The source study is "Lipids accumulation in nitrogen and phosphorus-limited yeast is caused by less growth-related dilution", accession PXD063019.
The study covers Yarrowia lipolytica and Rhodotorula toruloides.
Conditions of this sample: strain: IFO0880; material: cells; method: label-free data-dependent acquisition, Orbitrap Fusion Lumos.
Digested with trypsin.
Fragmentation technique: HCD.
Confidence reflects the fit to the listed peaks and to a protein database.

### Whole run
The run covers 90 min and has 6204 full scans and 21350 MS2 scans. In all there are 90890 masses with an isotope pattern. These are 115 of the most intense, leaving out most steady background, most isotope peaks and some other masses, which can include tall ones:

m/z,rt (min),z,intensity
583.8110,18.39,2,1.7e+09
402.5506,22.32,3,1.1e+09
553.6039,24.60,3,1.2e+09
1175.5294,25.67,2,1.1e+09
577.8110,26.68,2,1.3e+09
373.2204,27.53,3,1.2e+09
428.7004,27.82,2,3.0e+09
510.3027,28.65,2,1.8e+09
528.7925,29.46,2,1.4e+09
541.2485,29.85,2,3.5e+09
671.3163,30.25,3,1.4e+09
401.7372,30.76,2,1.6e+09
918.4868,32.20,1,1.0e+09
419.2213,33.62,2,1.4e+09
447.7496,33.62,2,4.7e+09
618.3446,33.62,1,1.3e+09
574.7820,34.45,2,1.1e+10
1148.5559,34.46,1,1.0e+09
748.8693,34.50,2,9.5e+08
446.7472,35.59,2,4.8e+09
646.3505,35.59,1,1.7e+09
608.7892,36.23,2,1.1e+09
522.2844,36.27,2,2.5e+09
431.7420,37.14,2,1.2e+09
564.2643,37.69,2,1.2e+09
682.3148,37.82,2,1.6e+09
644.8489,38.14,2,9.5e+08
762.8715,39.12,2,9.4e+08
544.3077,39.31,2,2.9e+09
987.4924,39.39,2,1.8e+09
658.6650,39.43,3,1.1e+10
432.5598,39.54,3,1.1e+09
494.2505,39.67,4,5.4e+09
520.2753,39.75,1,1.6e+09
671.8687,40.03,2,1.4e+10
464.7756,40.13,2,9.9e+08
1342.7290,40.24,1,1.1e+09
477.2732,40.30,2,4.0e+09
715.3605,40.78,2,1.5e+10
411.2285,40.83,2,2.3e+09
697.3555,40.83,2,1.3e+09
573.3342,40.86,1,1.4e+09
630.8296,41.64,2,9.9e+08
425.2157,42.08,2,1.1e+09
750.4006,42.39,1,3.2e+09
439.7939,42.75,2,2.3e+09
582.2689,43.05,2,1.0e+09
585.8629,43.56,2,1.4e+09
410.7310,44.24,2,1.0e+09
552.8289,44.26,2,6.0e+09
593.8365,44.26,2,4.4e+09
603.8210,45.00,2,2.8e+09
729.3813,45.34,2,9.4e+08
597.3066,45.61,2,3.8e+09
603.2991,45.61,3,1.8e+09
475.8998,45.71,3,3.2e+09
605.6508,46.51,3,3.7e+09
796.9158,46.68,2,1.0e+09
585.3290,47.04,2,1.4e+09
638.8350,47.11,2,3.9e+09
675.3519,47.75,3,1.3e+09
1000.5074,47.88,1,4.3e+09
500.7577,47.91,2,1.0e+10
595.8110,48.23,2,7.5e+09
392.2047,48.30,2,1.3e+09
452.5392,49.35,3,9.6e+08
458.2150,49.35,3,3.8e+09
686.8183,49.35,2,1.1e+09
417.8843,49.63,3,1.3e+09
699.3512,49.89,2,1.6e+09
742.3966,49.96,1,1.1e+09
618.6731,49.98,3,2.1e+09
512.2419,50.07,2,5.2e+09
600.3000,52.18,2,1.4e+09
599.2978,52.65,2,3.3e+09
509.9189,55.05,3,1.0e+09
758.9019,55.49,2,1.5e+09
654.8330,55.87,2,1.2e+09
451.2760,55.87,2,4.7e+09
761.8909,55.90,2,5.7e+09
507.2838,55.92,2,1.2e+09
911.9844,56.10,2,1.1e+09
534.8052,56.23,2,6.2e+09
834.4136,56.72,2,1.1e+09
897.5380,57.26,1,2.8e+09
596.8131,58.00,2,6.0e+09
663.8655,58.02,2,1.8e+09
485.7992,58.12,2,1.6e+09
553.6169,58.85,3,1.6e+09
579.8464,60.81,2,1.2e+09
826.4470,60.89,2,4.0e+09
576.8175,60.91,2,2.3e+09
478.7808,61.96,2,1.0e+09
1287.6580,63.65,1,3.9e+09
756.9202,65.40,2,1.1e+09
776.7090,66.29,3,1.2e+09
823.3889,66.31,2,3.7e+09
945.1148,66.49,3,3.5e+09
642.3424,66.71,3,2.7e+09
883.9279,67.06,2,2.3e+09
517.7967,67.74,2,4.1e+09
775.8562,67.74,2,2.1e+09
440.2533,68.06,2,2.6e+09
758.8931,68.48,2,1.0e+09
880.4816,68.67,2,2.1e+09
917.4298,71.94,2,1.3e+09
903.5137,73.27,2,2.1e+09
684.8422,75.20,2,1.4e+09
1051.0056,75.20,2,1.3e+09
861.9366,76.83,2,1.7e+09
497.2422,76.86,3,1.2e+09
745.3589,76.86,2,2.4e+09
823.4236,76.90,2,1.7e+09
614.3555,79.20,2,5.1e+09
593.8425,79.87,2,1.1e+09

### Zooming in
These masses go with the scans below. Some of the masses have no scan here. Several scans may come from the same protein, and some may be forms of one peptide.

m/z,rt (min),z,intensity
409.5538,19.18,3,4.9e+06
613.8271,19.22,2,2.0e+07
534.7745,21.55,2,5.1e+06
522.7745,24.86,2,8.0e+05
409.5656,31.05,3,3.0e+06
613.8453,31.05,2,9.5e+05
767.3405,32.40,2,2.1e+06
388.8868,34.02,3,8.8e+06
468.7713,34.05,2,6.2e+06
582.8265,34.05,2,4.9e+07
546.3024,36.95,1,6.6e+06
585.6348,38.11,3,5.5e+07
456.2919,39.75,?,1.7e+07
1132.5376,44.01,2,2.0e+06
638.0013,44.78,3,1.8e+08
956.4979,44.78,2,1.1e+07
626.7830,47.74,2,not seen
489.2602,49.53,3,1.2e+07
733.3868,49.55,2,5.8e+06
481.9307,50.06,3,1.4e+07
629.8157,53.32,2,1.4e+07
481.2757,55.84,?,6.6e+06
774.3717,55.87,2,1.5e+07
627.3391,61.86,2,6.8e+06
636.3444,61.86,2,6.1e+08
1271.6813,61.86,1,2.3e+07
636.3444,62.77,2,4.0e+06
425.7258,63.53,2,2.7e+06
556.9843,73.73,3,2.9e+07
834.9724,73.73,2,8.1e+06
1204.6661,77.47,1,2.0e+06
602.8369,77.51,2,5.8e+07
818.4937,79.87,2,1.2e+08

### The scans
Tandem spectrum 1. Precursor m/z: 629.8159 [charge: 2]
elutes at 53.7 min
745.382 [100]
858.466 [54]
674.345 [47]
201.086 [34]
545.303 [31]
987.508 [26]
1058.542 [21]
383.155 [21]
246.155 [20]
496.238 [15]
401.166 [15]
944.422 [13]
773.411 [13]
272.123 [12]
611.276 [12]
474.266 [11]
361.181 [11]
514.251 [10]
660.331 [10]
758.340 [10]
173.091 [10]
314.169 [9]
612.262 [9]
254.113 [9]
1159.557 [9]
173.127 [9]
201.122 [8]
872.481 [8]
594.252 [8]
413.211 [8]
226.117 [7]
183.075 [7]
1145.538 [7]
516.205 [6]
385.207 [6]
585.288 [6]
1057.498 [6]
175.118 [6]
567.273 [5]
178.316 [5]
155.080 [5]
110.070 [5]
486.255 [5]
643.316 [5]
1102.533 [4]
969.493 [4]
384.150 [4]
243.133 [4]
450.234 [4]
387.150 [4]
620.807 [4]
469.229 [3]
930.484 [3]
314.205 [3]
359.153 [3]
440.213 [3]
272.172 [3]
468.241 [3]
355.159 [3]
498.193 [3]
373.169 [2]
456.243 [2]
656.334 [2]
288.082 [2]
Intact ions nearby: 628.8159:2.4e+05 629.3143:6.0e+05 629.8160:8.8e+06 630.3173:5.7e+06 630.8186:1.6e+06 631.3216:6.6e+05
Potential peptides:
1) EAAELAEALDAR (high, 99%)
Peak assignments: y1 (175.118); y2 (246.155); y3 (361.181); y4 (474.266); y5 (545.303); y6 (674.345); y7 (745.382); y8 (858.466); y9 (987.508); y10 (1058.542); b2 (201.086); b3 (272.123); b4 (401.166); b5 (514.251); b6 (585.288); y6-H2O (656.334); y9-H2O (969.493); b2-H2O (183.075); b3-H2O (254.113); b4-H2O (383.155); b5-H2O (496.238); b6-H2O (567.273); a2 (173.091); a4 (373.169); a5 (486.255); p-H2O^2 (620.807); internal-EL (243.133); internal-AEL (314.169); internal-AAEL (385.207)
Apparently also in the isolation window: SILWDGENPAR, charge 2, m/z 629.31; its peaks: b2 (201.122); b3 (314.205); y6 (643.316); y7 (758.340); y8 (944.422); y9 (1057.498)

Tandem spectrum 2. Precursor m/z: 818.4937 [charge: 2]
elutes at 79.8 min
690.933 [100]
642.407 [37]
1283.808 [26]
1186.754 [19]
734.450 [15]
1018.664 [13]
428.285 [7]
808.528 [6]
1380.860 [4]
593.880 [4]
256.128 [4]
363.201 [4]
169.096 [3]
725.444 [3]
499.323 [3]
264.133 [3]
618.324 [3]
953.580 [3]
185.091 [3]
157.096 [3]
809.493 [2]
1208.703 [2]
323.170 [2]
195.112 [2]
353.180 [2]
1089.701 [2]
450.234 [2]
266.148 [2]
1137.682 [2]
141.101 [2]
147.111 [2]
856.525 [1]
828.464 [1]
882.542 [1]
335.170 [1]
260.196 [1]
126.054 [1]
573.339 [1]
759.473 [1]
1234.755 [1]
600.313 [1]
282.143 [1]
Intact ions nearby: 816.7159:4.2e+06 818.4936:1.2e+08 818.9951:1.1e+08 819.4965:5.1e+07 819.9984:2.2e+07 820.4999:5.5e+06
Potential peptides:
1) PASPPPAPLPLVAPALK (high, 99%)
Peak assignments: y1 (147.111); y2 (260.196); y4 (428.285); y5 (499.323); y8 (808.528); y10 (1018.664); y11 (1089.701); y12 (1186.754); y12^2 (593.880); y13 (1283.808); y13^2 (642.407); y14 (1380.860); y14^2 (690.933); y15^2 (734.450); b2 (169.096); b3 (256.128); b4 (353.180); b5 (450.234); b7 (618.324); b9 (828.464); b13 (1208.703); y15-H2O^2 (725.444); b4-H2O (335.170); b7-H2O (600.313); a2 (141.101); p-H2O^2 (809.493); internal-SP-CO (157.096); internal-SP (185.091); internal-PP (195.112); internal-SPP-H2O (264.133); internal-PPA (266.148); internal-SPP (282.143); internal-PPPA (363.201); internal-PPPAPL (573.339)

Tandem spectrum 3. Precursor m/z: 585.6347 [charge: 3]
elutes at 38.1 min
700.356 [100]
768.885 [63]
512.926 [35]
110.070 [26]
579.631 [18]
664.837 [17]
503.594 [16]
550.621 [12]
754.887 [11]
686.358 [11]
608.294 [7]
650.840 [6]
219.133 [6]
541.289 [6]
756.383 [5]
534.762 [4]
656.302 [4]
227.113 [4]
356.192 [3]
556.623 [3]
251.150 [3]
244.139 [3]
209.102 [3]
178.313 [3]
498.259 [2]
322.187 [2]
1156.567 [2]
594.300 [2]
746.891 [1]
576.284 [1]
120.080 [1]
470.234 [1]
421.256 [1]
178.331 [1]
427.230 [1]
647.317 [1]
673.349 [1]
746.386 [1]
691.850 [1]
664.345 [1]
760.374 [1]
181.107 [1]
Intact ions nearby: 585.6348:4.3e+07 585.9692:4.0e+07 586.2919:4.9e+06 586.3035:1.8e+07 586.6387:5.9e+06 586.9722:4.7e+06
Potential peptides:
1) SRPEADRQQFIAHLS (high, 99%)
Peak assignments: y2 (219.133); y3 (356.192); y4 (427.230); y13^2 (756.383); y14^3 (556.623); b2 (244.139); b4 (470.234); b6 (656.302); b9^2 (534.762); b10^2 (608.294); b11^2 (664.837); b12^2 (700.356); b13^2 (768.885); b2-NH3 (227.113); b12-NH3^2 (691.850); b13-NH3^2 (760.374); p-H2O^3 (579.631); internal-AH-CO (181.107); internal-AH (209.102); internal-HL (251.150); internal-IAH (322.187); Imm-H (110.070); Imm-F (120.080)

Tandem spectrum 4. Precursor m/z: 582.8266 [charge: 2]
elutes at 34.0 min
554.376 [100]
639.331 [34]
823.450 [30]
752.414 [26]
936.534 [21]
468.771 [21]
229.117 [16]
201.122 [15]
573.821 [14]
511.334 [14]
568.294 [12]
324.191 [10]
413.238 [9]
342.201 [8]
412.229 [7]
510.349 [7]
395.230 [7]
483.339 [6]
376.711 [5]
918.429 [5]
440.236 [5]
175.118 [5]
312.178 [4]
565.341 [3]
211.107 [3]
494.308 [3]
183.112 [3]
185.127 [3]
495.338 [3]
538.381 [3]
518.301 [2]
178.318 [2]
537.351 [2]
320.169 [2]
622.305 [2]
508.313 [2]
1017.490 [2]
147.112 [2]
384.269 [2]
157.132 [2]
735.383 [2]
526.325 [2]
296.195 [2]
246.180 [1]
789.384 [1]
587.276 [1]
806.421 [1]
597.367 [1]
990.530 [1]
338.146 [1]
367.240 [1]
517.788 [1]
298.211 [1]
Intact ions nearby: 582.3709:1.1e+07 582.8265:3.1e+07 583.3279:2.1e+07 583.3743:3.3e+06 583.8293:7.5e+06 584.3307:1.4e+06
Potential peptides:
1) EVLALAQQHR (high, 99%)
Peak assignments: y1 (175.118); y2 (312.178); y3 (440.236); y4 (568.294); y5 (639.331); y5^2 (320.169); y6 (752.414); y6^2 (376.711); y7 (823.450); y7^2 (412.229); y8 (936.534); y8^2 (468.771); y9^2 (518.301); b2 (229.117); b3 (342.201); b4 (413.238); b5 (526.325); b9 (990.530); y5-NH3 (622.305); y6-NH3 (735.383); y7-NH3 (806.421); b2-H2O (211.107); b3-H2O (324.191); b4-H2O (395.230); b5-H2O (508.313); a2 (201.122); p-H2O^2 (573.821); internal-LA-CO (157.132); internal-LA (185.127); internal-LAL (298.211)

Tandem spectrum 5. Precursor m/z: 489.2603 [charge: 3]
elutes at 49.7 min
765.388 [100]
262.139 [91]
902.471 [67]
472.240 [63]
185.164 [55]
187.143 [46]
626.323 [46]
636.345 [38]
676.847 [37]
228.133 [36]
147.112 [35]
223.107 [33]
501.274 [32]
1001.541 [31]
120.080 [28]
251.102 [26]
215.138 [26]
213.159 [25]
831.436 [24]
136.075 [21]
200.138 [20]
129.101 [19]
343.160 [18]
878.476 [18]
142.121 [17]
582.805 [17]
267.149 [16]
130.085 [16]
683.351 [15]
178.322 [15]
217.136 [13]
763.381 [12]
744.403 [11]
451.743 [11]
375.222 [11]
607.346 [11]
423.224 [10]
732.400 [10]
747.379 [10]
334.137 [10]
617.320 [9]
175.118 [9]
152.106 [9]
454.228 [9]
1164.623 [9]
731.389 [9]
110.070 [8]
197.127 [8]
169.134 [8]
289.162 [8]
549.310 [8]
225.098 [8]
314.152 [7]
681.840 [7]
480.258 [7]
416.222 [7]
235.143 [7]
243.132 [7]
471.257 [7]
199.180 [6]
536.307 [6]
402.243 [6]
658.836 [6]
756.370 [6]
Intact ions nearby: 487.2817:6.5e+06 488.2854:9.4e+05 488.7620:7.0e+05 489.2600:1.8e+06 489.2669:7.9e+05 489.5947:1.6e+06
Potential peptides:
1) LTSYVASHALFEK (high, 99%)
Peak assignments: y1 (147.112); y3 (423.224); y4 (536.307); y5 (607.346); y6 (744.403); y7 (831.436); y7^2 (416.222); y8 (902.471); y8^2 (451.743); y9 (1001.541); y9^2 (501.274); y10^2 (582.805); y11^2 (626.323); y12^2 (676.847); b2 (215.138); y1-H2O (129.101); y1-NH3 (130.085); b2-H2O (197.127); a2 (187.143); Imm-H (110.070); Imm-F (120.080); Imm-Y (136.075)

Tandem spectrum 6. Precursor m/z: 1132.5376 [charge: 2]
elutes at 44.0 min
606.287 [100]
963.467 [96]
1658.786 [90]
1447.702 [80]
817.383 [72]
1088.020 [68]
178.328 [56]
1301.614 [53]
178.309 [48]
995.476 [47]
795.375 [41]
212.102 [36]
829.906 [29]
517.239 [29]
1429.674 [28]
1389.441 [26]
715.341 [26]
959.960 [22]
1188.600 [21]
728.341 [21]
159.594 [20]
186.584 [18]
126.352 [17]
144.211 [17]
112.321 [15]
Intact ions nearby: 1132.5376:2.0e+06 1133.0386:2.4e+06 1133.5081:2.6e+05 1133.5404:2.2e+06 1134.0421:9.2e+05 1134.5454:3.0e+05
Potential peptides:
1) TPYHPGAAPAPGAGTTPNPYANAA (fairly high, 90%)
Peak assignments: y6 (606.287); y8 (817.383); y14 (1301.614); b8 (795.375); b10 (963.467); b13 (1188.600); b16 (1447.702); b18 (1658.786); b18^2 (829.906); b20^2 (959.960); b21^2 (995.476); b23^2 (1088.020); b16-H2O (1429.674); b16-H2O^2 (715.341); internal-PN (212.102); internal-PYANA (517.239)

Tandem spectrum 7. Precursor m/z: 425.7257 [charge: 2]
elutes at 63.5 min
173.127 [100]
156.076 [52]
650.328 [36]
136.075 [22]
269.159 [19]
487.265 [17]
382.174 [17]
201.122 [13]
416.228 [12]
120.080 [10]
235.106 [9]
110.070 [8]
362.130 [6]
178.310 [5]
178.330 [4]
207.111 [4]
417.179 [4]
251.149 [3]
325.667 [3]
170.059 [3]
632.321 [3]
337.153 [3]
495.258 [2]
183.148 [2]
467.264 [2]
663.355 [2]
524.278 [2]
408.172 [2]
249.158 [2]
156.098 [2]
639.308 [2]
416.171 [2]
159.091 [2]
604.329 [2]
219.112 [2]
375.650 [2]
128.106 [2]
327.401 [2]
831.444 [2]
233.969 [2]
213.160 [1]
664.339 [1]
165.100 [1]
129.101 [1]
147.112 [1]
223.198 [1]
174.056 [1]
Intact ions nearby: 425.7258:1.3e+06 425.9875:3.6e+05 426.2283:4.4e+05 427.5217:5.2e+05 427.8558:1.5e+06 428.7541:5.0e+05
Potential peptides:
1) SLYAFLH (high, 98%)
Peak assignments: y1 (156.076); y2 (269.159); y3 (416.228); y4 (487.265); y5 (650.328); y5^2 (325.667); b2 (201.122); y2-H2O (251.149); a2 (173.127); internal-YA-CO (207.111); internal-AF (219.112); internal-YA (235.106); internal-YAF (382.174); internal-LYAF (495.258); Imm-H (110.070); Imm-F (120.080); Imm-Y (136.075)

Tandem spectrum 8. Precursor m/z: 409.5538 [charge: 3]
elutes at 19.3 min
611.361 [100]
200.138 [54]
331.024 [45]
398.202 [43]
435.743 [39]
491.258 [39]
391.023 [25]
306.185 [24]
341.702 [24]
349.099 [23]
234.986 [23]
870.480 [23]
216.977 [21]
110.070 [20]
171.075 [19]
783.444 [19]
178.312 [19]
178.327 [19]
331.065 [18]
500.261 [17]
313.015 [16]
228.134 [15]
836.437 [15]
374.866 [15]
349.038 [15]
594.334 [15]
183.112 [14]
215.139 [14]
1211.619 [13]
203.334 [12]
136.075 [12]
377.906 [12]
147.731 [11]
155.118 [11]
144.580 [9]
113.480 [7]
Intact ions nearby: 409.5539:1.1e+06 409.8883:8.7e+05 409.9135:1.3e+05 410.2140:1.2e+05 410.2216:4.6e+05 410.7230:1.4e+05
Potential peptides:
1) NLESTAPRPNK (high, 99%)
Peak assignments: y5 (611.361); y5^2 (306.185); y6^2 (341.702); y7 (783.444); y8 (870.480); y8^2 (435.743); y9^2 (500.261); b2 (228.134); y5-NH3 (594.334); y9-H2O^2 (491.258); a2 (200.138)

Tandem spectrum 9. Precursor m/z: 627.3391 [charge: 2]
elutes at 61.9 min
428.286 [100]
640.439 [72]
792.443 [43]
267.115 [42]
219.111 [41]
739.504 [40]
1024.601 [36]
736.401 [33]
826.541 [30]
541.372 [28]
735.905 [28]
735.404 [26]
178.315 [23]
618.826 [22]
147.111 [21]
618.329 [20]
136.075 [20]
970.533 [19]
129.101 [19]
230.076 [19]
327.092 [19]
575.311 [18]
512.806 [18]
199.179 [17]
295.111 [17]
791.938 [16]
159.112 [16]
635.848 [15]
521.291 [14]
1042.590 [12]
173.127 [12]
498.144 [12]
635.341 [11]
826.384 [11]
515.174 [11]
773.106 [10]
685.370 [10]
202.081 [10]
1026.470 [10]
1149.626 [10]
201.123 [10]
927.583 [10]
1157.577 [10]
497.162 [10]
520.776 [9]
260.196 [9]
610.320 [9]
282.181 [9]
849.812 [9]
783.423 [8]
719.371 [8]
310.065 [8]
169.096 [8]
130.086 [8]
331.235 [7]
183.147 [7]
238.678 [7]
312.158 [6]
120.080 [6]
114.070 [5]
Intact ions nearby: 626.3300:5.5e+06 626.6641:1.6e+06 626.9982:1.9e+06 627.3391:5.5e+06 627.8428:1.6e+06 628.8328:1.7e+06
Potential peptides:
1) NDD[Dehydrated]TSVVLPALK (fairly high, 90%)
Peak assignments: y1 (147.111); y2 (260.196); y3 (331.235); y4 (428.286); y5 (541.372); y6 (640.439); y7 (739.504); y8 (826.541); y9 (927.583); y10 (1024.601); y10^2 (512.806); b2 (230.076); b3 (327.092); b5 (515.174); b8 (826.384); y1-H2O (129.101); y1-NH3 (130.086); b3-NH3 (310.065); b5-H2O (497.162); b5-NH3 (498.144); a2 (202.081); p-H2O^2 (618.329); p-NH3^2 (618.826); internal-PA (169.096); internal-LPA (282.181)

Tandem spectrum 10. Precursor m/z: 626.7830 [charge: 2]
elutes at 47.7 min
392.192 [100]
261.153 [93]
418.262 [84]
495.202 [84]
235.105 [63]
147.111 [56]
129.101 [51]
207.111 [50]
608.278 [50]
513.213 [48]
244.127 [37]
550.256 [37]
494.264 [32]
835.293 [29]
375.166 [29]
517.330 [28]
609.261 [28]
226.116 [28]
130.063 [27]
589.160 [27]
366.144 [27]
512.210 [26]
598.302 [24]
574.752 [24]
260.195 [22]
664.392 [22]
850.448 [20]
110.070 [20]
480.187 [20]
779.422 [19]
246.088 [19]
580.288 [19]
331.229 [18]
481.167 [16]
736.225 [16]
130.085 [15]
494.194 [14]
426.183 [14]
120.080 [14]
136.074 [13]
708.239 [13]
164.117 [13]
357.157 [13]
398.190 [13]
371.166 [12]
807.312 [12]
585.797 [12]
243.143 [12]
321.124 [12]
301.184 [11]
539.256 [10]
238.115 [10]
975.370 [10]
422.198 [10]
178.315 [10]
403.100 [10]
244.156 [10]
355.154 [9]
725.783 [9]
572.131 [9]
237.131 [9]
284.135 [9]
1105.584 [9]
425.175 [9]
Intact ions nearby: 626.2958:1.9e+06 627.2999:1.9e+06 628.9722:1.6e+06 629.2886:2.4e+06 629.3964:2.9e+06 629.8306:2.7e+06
Potential peptides:
1) NC[Trioxidation]HADFVSALK (fairly high, 90%)
Peak assignments: y1 (147.111); y2 (260.195); y3 (331.229); y4 (418.262); y5 (517.330); y6 (664.392); y7 (779.422); y8 (850.448); y9^2 (494.264); b3 (403.100); b5 (589.160); b6 (736.225); b7 (835.293); y1-H2O (129.101); y1-NH3 (130.085); b5-NH3 (572.131); Imm-H (110.070); Imm-F (120.080)

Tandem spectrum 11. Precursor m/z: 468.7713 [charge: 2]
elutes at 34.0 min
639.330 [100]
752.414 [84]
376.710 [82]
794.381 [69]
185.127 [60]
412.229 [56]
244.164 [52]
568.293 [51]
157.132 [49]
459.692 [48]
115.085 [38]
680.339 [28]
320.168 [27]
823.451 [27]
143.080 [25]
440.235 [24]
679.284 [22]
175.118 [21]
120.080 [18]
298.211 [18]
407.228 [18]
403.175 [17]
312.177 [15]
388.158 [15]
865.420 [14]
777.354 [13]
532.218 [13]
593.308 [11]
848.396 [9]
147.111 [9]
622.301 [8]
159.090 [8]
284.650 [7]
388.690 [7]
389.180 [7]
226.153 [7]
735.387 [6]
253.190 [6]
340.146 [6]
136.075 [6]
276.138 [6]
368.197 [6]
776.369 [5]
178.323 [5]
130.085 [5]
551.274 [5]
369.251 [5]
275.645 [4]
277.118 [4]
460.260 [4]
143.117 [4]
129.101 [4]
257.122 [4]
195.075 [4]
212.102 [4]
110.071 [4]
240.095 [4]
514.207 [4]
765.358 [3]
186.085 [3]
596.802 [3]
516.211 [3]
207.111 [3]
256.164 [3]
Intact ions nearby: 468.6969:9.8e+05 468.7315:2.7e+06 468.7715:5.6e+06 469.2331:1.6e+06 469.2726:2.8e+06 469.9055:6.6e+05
Relative to scan 4, the neutral mass is about 228.11 Da lighter. The two peak together, so the shorter may have broken off the longer in the ion source. Shared peaks include that scan's y3, y4, y5, y5^2, y6, y6^2, y7 and y7^2. Moved by the same mass: that scan's b4 to 185.127 (b2 here), b5 to 298.211 (b3 here).
Potential peptides:
1) LALAQQHR (high, 99%)
Peak assignments: y1 (175.118); y2 (312.177); y3 (440.235); y4 (568.293); y4^2 (284.650); y5 (639.330); y5^2 (320.168); y6 (752.414); y6^2 (376.710); y7 (823.451); y7^2 (412.229); b2 (185.127); b3 (298.211); b4 (369.251); y4-NH3^2 (276.138); y5-NH3 (622.301); y6-NH3 (735.387); y6-NH3^2 (368.197); a2 (157.132); p-NH3^2 (460.260); internal-ALA (256.164); internal-QQ (257.122); Imm-H (110.071)

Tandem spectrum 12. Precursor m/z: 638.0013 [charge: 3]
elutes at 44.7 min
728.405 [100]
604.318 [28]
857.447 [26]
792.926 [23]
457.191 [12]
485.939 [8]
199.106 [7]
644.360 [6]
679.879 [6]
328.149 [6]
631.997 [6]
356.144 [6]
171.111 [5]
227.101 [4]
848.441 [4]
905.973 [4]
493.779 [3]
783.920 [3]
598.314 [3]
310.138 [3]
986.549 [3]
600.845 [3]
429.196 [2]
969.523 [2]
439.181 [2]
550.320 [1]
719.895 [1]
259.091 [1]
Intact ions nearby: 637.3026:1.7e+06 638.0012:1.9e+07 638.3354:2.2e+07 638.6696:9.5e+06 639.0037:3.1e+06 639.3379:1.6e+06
Potential peptides:
1) TPEEPASTLPVYAQRPR (high, 99%)
Peak assignments: y8 (986.549); y8^2 (493.779); y9^2 (550.320); y10^2 (600.845); y11^2 (644.360); y12^2 (679.879); y13^2 (728.405); y14^2 (792.926); y15^2 (857.447); y16^2 (905.973); y16^3 (604.318); b2 (199.106); b3 (328.149); b4 (457.191); y8-NH3 (969.523); y13-NH3^2 (719.895); y14-H2O^2 (783.920); y15-H2O^2 (848.441); b3-H2O (310.138); b4-H2O (439.181); a2 (171.111); a4 (429.196); p-H2O^3 (631.997); internal-PE (227.101); internal-EE (259.091); internal-PEE (356.144)

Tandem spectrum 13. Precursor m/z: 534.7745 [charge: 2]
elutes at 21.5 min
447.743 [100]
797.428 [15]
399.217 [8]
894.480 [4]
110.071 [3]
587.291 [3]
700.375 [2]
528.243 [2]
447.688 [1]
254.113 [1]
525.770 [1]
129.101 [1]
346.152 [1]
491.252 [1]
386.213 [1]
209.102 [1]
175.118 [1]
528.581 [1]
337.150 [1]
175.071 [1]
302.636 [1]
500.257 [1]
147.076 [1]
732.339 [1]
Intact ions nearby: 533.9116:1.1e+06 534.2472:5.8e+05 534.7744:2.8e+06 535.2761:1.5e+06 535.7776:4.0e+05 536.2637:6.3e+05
Potential peptides:
1) SSPPLSNPNR (high, 99%)
Peak assignments: y1 (175.118); y3 (386.213); y4 (500.257); y5 (587.291); y6 (700.375); y7 (797.428); y7^2 (399.217); y8 (894.480); y8^2 (447.743); b2 (175.071); b3-H2O (254.113); a2 (147.076); p-H2O^2 (525.770)

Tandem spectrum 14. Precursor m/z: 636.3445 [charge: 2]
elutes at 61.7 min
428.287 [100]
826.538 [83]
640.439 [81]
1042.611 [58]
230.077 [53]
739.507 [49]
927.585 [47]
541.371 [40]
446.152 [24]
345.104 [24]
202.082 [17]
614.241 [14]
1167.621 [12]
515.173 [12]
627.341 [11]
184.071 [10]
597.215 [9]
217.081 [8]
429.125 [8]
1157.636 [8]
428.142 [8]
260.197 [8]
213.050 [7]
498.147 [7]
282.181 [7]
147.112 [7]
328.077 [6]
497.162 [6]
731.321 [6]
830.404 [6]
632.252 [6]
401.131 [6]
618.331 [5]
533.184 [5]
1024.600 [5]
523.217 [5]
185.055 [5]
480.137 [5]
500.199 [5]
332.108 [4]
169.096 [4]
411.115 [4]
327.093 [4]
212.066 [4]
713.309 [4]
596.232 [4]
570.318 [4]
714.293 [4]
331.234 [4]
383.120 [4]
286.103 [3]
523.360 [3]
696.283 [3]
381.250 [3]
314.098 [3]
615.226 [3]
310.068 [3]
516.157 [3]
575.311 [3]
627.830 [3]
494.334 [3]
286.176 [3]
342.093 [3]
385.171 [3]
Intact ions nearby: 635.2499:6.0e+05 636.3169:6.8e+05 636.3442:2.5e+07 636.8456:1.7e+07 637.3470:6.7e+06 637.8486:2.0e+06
Relative to scan 9, the neutral mass is about 18.01 Da heavier. The peaks in common include scan 9's y2, y3, y4, y5, y6, y7, y8 and y9. Shifted by that mass: scan 9's b3 to 345.104, b5 to 533.184, y10 to 1042.611.
Potential peptides:
1) NDDTSVVLPALK (high, 99%)
Peak assignments: y1 (147.112); y2 (260.197); y3 (331.234); y4 (428.287); y5 (541.371); y6 (640.439); y7 (739.507); y8 (826.538); y9 (927.585); y10 (1042.611); y11 (1157.636); b2 (230.077); b3 (345.104); b4 (446.152); b5 (533.184); b6 (632.252); b7 (731.321); y10-H2O (1024.600); y11-H2O^2 (570.318); b2-H2O (212.066); b2-NH3 (213.050); b3-H2O (327.093); b3-NH3 (328.077); b4-H2O (428.142); b4-NH3 (429.125); b5-H2O (515.173); b5-NH3 (516.157); b6-H2O (614.241); b6-NH3 (615.226); b7-H2O (713.309); b7-NH3 (714.293); a2 (202.082); p-H2O^2 (627.341); p-NH3^2 (627.830); internal-PA (169.096); internal-DT (217.081); internal-LPA (282.181); internal-SVV (286.176); internal-DDT-H2O (314.098); internal-DDT (332.108); internal-VLPA (381.250)

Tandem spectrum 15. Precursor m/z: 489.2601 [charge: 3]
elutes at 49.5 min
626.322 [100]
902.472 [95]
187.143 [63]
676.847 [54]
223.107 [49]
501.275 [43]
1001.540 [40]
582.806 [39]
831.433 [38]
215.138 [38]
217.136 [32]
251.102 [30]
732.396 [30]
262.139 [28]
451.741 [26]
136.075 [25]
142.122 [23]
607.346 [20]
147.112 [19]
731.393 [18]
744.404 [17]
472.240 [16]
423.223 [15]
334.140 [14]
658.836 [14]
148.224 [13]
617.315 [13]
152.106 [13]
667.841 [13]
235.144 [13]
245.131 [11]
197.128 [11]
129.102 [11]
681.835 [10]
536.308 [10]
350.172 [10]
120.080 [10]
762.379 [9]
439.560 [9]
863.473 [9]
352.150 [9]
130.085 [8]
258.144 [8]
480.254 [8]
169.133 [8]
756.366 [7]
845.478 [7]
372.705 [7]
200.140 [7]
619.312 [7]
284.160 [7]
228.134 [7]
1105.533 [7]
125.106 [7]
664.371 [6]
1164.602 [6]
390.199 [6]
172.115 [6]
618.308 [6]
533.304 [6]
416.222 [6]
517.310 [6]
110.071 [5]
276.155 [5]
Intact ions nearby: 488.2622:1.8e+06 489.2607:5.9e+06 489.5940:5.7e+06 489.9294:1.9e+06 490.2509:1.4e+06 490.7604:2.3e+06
The same precursor as scan 5 and at about the same time. Shared peaks include scan 5's y7^2, y8, y8^2, y9, y9^2, y10^2, y11^2 and y12^2.
Potential peptides:
1) LTSYVASHALFEK (high, 99%)
Peak assignments: y1 (147.112); y2 (276.155); y3 (423.223); y4 (536.308); y5 (607.346); y6 (744.404); y6^2 (372.705); y7 (831.433); y7^2 (416.222); y8 (902.472); y8^2 (451.741); y9 (1001.540); y9^2 (501.275); y10 (1164.602); y10^2 (582.806); y11^2 (626.322); y12^2 (676.847); b2 (215.138); y1-H2O (129.102); y1-NH3 (130.085); y2-H2O (258.144); y11-H2O^2 (617.315); y12-H2O^2 (667.841); b2-H2O (197.128); b3-H2O (284.160); a2 (187.143); internal-SY-CO (223.107); internal-SY (251.102); internal-TSY-H2O (334.140); internal-SYV (350.172); internal-TSY (352.150); internal-LFE (390.199); Imm-H (110.071); Imm-F (120.080); Imm-Y (136.075)

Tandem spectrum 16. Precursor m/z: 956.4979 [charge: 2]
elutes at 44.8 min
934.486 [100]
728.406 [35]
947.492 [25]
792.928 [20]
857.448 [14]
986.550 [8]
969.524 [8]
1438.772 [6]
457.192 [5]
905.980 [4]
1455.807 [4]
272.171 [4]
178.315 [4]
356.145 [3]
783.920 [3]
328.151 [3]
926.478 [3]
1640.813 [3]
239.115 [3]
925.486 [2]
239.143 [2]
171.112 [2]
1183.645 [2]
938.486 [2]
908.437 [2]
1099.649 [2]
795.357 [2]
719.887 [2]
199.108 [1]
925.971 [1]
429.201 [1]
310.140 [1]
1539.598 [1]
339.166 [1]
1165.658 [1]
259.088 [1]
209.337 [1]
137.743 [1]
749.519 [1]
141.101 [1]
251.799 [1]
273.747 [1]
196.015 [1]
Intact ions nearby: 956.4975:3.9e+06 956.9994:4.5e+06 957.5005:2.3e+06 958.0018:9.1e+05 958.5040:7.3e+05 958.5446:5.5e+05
Same neutral mass as scan 12, at another charge and at about the same time. Recurring here: that scan's b2, b3, b4, y8, y13^2, y14^2, y15^2 and y16^2.
Potential peptides:
1) TPEEPASTLPVYAQRPR (fairly high, 90%)
Peak assignments: y2 (272.171); y8 (986.550); y13 (1455.807); y13^2 (728.406); y14^2 (792.928); y15^2 (857.448); y16^2 (905.980); b2 (199.108); b3 (328.151); b4 (457.192); b15 (1640.813); y8-NH3 (969.524); y13-NH3 (1438.772); y13-NH3^2 (719.887); y14-H2O^2 (783.920); b3-H2O (310.140); b8-H2O (795.357); b9-H2O (908.437); a2 (171.112); p-H2O^2 (947.492); internal-PEE (356.145)

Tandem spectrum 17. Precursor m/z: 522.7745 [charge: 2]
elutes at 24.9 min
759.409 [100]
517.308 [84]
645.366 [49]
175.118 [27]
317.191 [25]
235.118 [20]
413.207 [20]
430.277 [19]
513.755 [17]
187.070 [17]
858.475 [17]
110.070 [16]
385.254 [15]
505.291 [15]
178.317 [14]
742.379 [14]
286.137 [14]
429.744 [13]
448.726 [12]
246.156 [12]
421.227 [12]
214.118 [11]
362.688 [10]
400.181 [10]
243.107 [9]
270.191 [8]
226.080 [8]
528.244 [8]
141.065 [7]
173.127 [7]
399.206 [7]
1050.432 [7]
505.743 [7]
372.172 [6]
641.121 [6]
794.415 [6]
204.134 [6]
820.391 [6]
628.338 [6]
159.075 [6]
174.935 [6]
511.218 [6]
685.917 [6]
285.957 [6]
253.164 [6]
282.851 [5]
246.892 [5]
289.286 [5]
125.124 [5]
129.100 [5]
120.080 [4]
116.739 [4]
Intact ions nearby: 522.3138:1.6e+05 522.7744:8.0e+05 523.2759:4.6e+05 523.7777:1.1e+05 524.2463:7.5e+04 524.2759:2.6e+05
Potential peptides:
1) AN[Deamidated]VNQSLAAR (fairly high, 95%)
Peak assignments: y1 (175.118); y2 (246.156); y3 (317.191); y4 (430.277); y5 (517.308); y6 (645.366); y7 (759.409); y8 (858.475); y8^2 (429.744); b2 (187.070); b3 (286.137); b4 (400.181); b5 (528.244); y6-NH3 (628.338); y7-NH3 (742.379); y8-NH3^2 (421.227); b5-NH3 (511.218); a2 (159.075); internal-VN (214.118); internal-NQ (243.107)

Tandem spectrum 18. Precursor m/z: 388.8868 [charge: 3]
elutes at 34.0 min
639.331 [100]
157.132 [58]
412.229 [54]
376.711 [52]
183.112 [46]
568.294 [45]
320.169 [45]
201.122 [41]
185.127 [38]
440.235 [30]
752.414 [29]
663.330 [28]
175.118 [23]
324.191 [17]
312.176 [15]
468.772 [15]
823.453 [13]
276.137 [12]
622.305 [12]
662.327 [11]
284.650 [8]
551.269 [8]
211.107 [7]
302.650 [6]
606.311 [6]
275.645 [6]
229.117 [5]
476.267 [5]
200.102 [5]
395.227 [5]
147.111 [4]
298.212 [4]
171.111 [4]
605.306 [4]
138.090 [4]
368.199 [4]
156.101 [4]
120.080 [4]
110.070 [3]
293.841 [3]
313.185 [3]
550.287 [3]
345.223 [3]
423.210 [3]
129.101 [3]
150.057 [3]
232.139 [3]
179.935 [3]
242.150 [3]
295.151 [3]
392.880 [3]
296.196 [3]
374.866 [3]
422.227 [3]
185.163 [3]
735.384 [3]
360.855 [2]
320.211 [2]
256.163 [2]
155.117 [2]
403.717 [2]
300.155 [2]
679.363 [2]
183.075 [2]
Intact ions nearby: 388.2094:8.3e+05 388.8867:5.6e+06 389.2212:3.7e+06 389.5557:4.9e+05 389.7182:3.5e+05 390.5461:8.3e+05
The same neutral mass as scan 4, in a different charge state and at about the same time. Recurring here: that scan's y4, y5, y5^2, y6, y6^2, y7, y7^2 and y8^2.
Potential peptides:
1) EVLALAQQHR (high, 99%)
Peak assignments: y1 (175.118); y2 (312.176); y3 (440.235); y4 (568.294); y4^2 (284.650); y5 (639.331); y5^2 (320.169); y6 (752.414); y6^2 (376.711); y7 (823.453); y7^2 (412.229); y8^2 (468.772); b2 (229.117); y2-NH3 (295.151); y3-H2O (422.227); y3-NH3 (423.210); y4-H2O (550.287); y4-NH3 (551.269); y4-NH3^2 (276.137); y5-NH3 (622.305); y6-NH3 (735.384); y6-NH3^2 (368.199); y7-NH3^2 (403.717); b2-H2O (211.107); b3-H2O (324.191); b4-H2O (395.227); a2 (201.122); internal-LA-CO (157.132); internal-LA (185.127); internal-AQ (200.102); internal-ALA (256.163); internal-LAL (298.212); internal-LAQ (313.185); Imm-H (110.070)

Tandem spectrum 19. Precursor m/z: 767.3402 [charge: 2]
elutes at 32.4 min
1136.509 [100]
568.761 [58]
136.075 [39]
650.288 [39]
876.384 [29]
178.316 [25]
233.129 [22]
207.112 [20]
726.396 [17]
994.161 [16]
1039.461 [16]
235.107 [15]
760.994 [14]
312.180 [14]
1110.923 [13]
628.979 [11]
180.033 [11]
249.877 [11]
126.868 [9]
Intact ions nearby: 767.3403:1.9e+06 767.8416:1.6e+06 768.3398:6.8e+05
Potential peptides: no confident match

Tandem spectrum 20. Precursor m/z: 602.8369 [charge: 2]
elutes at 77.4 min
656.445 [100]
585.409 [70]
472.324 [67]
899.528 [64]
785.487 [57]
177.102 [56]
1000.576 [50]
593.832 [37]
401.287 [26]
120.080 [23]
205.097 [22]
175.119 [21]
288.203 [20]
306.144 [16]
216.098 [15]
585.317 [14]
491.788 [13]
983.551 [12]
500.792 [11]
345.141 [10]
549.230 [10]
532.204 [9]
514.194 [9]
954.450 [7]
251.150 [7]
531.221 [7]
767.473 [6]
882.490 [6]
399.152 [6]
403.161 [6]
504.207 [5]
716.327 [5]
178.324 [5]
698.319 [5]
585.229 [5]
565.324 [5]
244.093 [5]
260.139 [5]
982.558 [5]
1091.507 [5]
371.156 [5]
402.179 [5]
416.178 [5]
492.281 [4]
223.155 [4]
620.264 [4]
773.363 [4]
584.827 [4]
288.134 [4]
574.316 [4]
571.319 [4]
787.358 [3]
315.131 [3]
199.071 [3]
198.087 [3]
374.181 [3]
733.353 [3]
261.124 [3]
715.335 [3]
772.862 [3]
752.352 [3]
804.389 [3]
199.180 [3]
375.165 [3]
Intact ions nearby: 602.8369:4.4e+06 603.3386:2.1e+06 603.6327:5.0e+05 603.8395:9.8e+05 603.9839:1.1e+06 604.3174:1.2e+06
Potential peptides:
1) GFTNEALALLR (high, 99%)
Peak assignments: y1 (175.119); y2 (288.203); y3 (401.287); y4 (472.324); y5 (585.409); y6 (656.445); y7 (785.487); y8 (899.528); y9 (1000.576); y9^2 (500.792); b2 (205.097); b3 (306.144); b5 (549.230); b6 (620.264); b7 (733.353); b8 (804.389); y7-H2O (767.473); y9-H2O (982.558); y9-NH3 (983.551); y9-H2O^2 (491.788); y9-NH3^2 (492.281); y10-H2O^2 (565.324); b3-H2O (288.134); b4-H2O (402.179); b4-NH3 (403.161); b5-H2O (531.221); b5-NH3 (532.204); b7-H2O (715.335); b7-NH3 (716.327); b8-NH3 (787.358); a2 (177.102); p-H2O^2 (593.832); internal-TN-H2O (198.087); internal-TN (216.098); internal-NE (244.093); internal-NEA (315.131); internal-TNE (345.141); internal-TNEA (416.178); Imm-F (120.080)

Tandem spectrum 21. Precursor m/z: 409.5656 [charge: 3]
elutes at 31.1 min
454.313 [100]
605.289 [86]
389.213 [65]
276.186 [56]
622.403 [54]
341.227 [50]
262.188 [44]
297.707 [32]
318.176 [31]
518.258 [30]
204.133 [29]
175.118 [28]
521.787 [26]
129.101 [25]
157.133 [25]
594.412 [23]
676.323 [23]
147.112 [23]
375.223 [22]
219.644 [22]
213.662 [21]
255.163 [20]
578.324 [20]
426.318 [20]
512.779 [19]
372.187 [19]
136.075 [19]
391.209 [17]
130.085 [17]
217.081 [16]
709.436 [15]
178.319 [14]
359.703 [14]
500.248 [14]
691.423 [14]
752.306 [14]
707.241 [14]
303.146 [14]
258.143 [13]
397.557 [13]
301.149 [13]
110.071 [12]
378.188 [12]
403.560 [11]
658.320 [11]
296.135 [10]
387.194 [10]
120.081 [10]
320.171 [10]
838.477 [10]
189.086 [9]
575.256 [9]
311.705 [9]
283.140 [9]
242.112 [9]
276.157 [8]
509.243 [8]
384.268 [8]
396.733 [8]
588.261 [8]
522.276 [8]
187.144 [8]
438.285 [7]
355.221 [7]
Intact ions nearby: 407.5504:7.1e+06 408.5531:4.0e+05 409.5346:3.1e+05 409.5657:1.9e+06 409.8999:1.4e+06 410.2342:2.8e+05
Potential peptides:
1) ALRLPASEANGK (high, 99%)
Peak assignments: y1 (147.112); y2 (204.133); y3 (318.176); y4 (389.213); y5 (518.258); y6 (605.289); y6^2 (303.146); y7 (676.323); y8^2 (387.194); y10^2 (521.787); y11^2 (578.324); b3 (341.227); b4 (454.313); b5^2 (276.186); b6 (622.403); b6^2 (311.705); b7 (709.436); b7^2 (355.221); b8 (838.477); y1-H2O (129.101); y1-NH3 (130.085); y3-NH3 (301.149); y4-NH3 (372.187); y5-H2O (500.248); y6-NH3 (588.261); y7-H2O (658.320); y8-H2O^2 (378.188); y10-H2O^2 (512.779); b7-H2O (691.423); a2 (157.133); a4 (426.318); p-H2O^3 (403.560); internal-SE-CO (189.086); internal-SE (217.081)

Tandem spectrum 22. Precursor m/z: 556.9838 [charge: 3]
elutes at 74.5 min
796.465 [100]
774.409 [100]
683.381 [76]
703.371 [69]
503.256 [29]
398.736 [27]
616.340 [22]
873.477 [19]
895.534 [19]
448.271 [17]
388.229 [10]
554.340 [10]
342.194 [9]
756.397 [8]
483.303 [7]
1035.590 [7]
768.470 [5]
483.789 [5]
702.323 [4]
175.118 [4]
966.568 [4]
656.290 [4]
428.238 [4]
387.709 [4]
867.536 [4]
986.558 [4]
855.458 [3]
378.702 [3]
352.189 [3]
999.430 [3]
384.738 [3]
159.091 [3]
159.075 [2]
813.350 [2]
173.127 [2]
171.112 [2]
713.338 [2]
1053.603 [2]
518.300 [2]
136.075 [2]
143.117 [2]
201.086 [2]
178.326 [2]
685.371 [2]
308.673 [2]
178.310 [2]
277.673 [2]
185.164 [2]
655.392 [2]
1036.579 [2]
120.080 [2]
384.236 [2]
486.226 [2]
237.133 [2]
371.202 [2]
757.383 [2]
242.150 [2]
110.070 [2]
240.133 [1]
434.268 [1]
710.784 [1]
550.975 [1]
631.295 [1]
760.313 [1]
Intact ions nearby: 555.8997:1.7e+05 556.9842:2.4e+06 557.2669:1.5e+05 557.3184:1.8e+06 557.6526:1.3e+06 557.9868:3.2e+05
Potential peptides:
1) RQVVAELVASLDNVR (high, 99%)
Peak assignments: y1 (175.118); y3 (388.229); y4 (503.256); y5 (616.340); y5^2 (308.673); y6 (703.371); y6^2 (352.189); y7 (774.409); y7^2 (387.709); y8 (873.477); y9 (986.558); b3 (384.236); b4 (483.303); b5 (554.340); b5^2 (277.673); b6 (683.381); b6^2 (342.194); b7 (796.465); b7^2 (398.736); b8 (895.534); b8^2 (448.271); b9 (966.568); b9^2 (483.789); b10 (1053.603); y3-NH3 (371.202); y4-NH3 (486.226); y7-H2O (756.397); y7-NH3 (757.383); y7-H2O^2 (378.702); y8-H2O^2 (428.238); b10-H2O (1035.590); b10-NH3 (1036.579); b10-H2O^2 (518.300); a6 (655.392); a7 (768.470); a8 (867.536); p-H2O^3 (550.975); internal-VA-CO (143.117); internal-AS (159.075); internal-VA (171.112); internal-AE (201.086)

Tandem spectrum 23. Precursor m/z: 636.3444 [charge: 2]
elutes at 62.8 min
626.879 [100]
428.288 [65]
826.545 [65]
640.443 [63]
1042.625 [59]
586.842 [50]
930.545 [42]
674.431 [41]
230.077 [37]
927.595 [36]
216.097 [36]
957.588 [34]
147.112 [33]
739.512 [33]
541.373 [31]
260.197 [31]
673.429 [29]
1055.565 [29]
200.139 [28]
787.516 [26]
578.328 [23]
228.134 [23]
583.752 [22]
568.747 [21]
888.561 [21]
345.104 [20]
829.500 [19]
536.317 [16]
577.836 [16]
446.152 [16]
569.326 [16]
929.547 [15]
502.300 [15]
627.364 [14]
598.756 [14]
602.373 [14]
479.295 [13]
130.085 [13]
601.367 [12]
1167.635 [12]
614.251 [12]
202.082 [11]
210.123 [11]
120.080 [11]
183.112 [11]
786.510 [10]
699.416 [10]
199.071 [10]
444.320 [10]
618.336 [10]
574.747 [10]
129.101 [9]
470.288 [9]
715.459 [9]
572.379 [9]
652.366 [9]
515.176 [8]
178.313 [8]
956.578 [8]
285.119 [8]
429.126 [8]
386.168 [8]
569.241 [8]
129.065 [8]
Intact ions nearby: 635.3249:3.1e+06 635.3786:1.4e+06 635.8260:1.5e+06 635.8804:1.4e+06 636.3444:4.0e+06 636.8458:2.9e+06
The same precursor as scan 14. The peaks in common include that scan's y2, y4, y5, y6, y7, y8, y9 and y10.
Potential peptides:
1) NDDTSVVLPALK (high, 99%)
Peak assignments: y1 (147.112); y2 (260.197); y4 (428.288); y5 (541.373); y6 (640.443); y7 (739.512); y8 (826.545); y9 (927.595); y10 (1042.625); b2 (230.077); b3 (345.104); b4 (446.152); y1-H2O (129.101); y1-NH3 (130.085); b4-NH3 (429.126); b5-H2O (515.176); b6-H2O (614.251); a2 (202.082)

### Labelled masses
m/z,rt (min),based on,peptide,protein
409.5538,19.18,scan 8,NLESTAPRPNK,Transcription elongation factor SPT5 (A0A0K3CCG1)
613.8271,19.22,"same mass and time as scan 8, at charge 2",NLESTAPRPNK,Transcription elongation factor SPT5 (A0A0K3CCG1)
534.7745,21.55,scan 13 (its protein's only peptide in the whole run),SSPPLSNPNR,Proteophosphoglycan ppg4 (A0A2T0A7H0) (rests on one peptide)
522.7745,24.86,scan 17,AN[Deamidated]VNQSLAAR,Proteophosphoglycan ppg4 (A0A2S9ZW92)
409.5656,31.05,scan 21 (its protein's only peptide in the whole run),ALRLPASEANGK,RHTO0S04e04940g1_1 (A0A061AXI5) (rests on one peptide)
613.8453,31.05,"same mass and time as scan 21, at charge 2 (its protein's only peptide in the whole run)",ALRLPASEANGK,RHTO0S04e04940g1_1 (A0A061AXI5) (rests on one peptide)
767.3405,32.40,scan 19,unassigned,-
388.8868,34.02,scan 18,EVLALAQQHR,"BY PROTMAP: gi|342320347|gb|EGU12288.1| putative Hydrolase, TatD family protein [Rhodotorula glutinis ATCC 204091] (A0A0K3CRB0)"
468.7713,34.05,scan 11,LALAQQHR,"BY PROTMAP: gi|342320347|gb|EGU12288.1| putative Hydrolase, TatD family protein [Rhodotorula glutinis ATCC 204091] (A0A0K3CRB0)"
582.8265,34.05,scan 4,EVLALAQQHR,"BY PROTMAP: gi|342320347|gb|EGU12288.1| putative Hydrolase, TatD family protein [Rhodotorula glutinis ATCC 204091] (A0A0K3CRB0)"
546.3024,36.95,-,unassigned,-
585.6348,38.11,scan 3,SRPEADRQQFIAHLS,Proteophosphoglycan ppg4 (A0A2S9ZW92)
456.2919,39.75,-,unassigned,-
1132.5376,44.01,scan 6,TPYHPGAAPAPGAGTTPNPYANAA,Transcription elongation factor SPT5 (A0A0K3CCG1)
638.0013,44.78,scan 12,TPEEPASTLPVYAQRPR,MICOS complex subunit MIC60 (A0A0K3CBZ7)
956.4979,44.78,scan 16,TPEEPASTLPVYAQRPR,MICOS complex subunit MIC60 (A0A0K3CBZ7)
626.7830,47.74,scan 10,NC[Trioxidation]HADFVSALK,"BY PROTMAP: gi|342320347|gb|EGU12288.1| putative Hydrolase, TatD family protein [Rhodotorula glutinis ATCC 204091] (A0A0K3CRB0)"
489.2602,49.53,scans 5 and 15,LTSYVASHALFEK,MICOS complex subunit MIC60 (A0A0K3CBZ7)
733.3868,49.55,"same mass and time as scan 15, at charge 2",LTSYVASHALFEK,MICOS complex subunit MIC60 (A0A0K3CBZ7)
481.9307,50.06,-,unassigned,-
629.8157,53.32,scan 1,EAAELAEALDAR,Transcription elongation factor SPT5 (A0A0K3CCG1)
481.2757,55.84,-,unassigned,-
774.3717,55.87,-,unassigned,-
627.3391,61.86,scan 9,NDD[Dehydrated]TSVVLPALK,Proteophosphoglycan ppg4 (A0A2S9ZW92)
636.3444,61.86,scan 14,NDDTSVVLPALK,Proteophosphoglycan ppg4 (A0A2S9ZW92)
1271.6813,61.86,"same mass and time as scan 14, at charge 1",NDDTSVVLPALK,Proteophosphoglycan ppg4 (A0A2S9ZW92)
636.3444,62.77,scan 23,NDDTSVVLPALK,Proteophosphoglycan ppg4 (A0A2S9ZW92)
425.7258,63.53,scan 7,SLYAFLH,Transcription elongation factor SPT5 (A0A0K3CCG1)
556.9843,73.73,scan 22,RQVVAELVASLDNVR,Proteophosphoglycan ppg4 (A0A2S9ZW92)
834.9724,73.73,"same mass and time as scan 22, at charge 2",RQVVAELVASLDNVR,Proteophosphoglycan ppg4 (A0A2S9ZW92)
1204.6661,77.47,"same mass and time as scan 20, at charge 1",GFTNEALALLR,Proteophosphoglycan ppg4 (A0A2S9ZW92)
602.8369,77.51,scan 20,GFTNEALALLR,Proteophosphoglycan ppg4 (A0A2S9ZW92)
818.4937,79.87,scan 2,PASPPPAPLPLVAPALK,MICOS complex subunit MIC60 (A0A0K3CBZ7)

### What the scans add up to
- Scans 1, 6, 7 and 8: 4 peptides of Transcription elongation factor SPT5 (FGENESH: predicted gene_1.697, A0A0K3CCG1). These scans cover residues 201-212, 704-710, 727-737 and 995-1018 of its 1315 residues.
- Scans 2, 5, 12, 15 and 16: 3 peptides of MICOS complex subunit MIC60 (FGENESH: predicted gene_1.532, A0A0K3CBZ7). These scans cover residues 254-270, 317-333 and 622-634 of its 709 residues.
- Scans 3, 9, 14, 17, 20, 22 and 23: 5 peptides of Proteophosphoglycan ppg4 (AAT19DRAFT_11672, A0A2S9ZW92). These scans cover residues 41-55, 93-107, 160-169, 202-213 and 246-256 of its 465 residues.
- Scans 4, 10, 11 and 18: 3 peptides of BY PROTMAP: gi|342320347|gb|EGU12288.1| putative Hydrolase, TatD family protein [Rhodotorula glutinis ATCC 204091] (FGENESH: predicted gene_18.50, A0A0K3CRB0). These scans cover residues 59-68 and 155-165 of its 767 residues.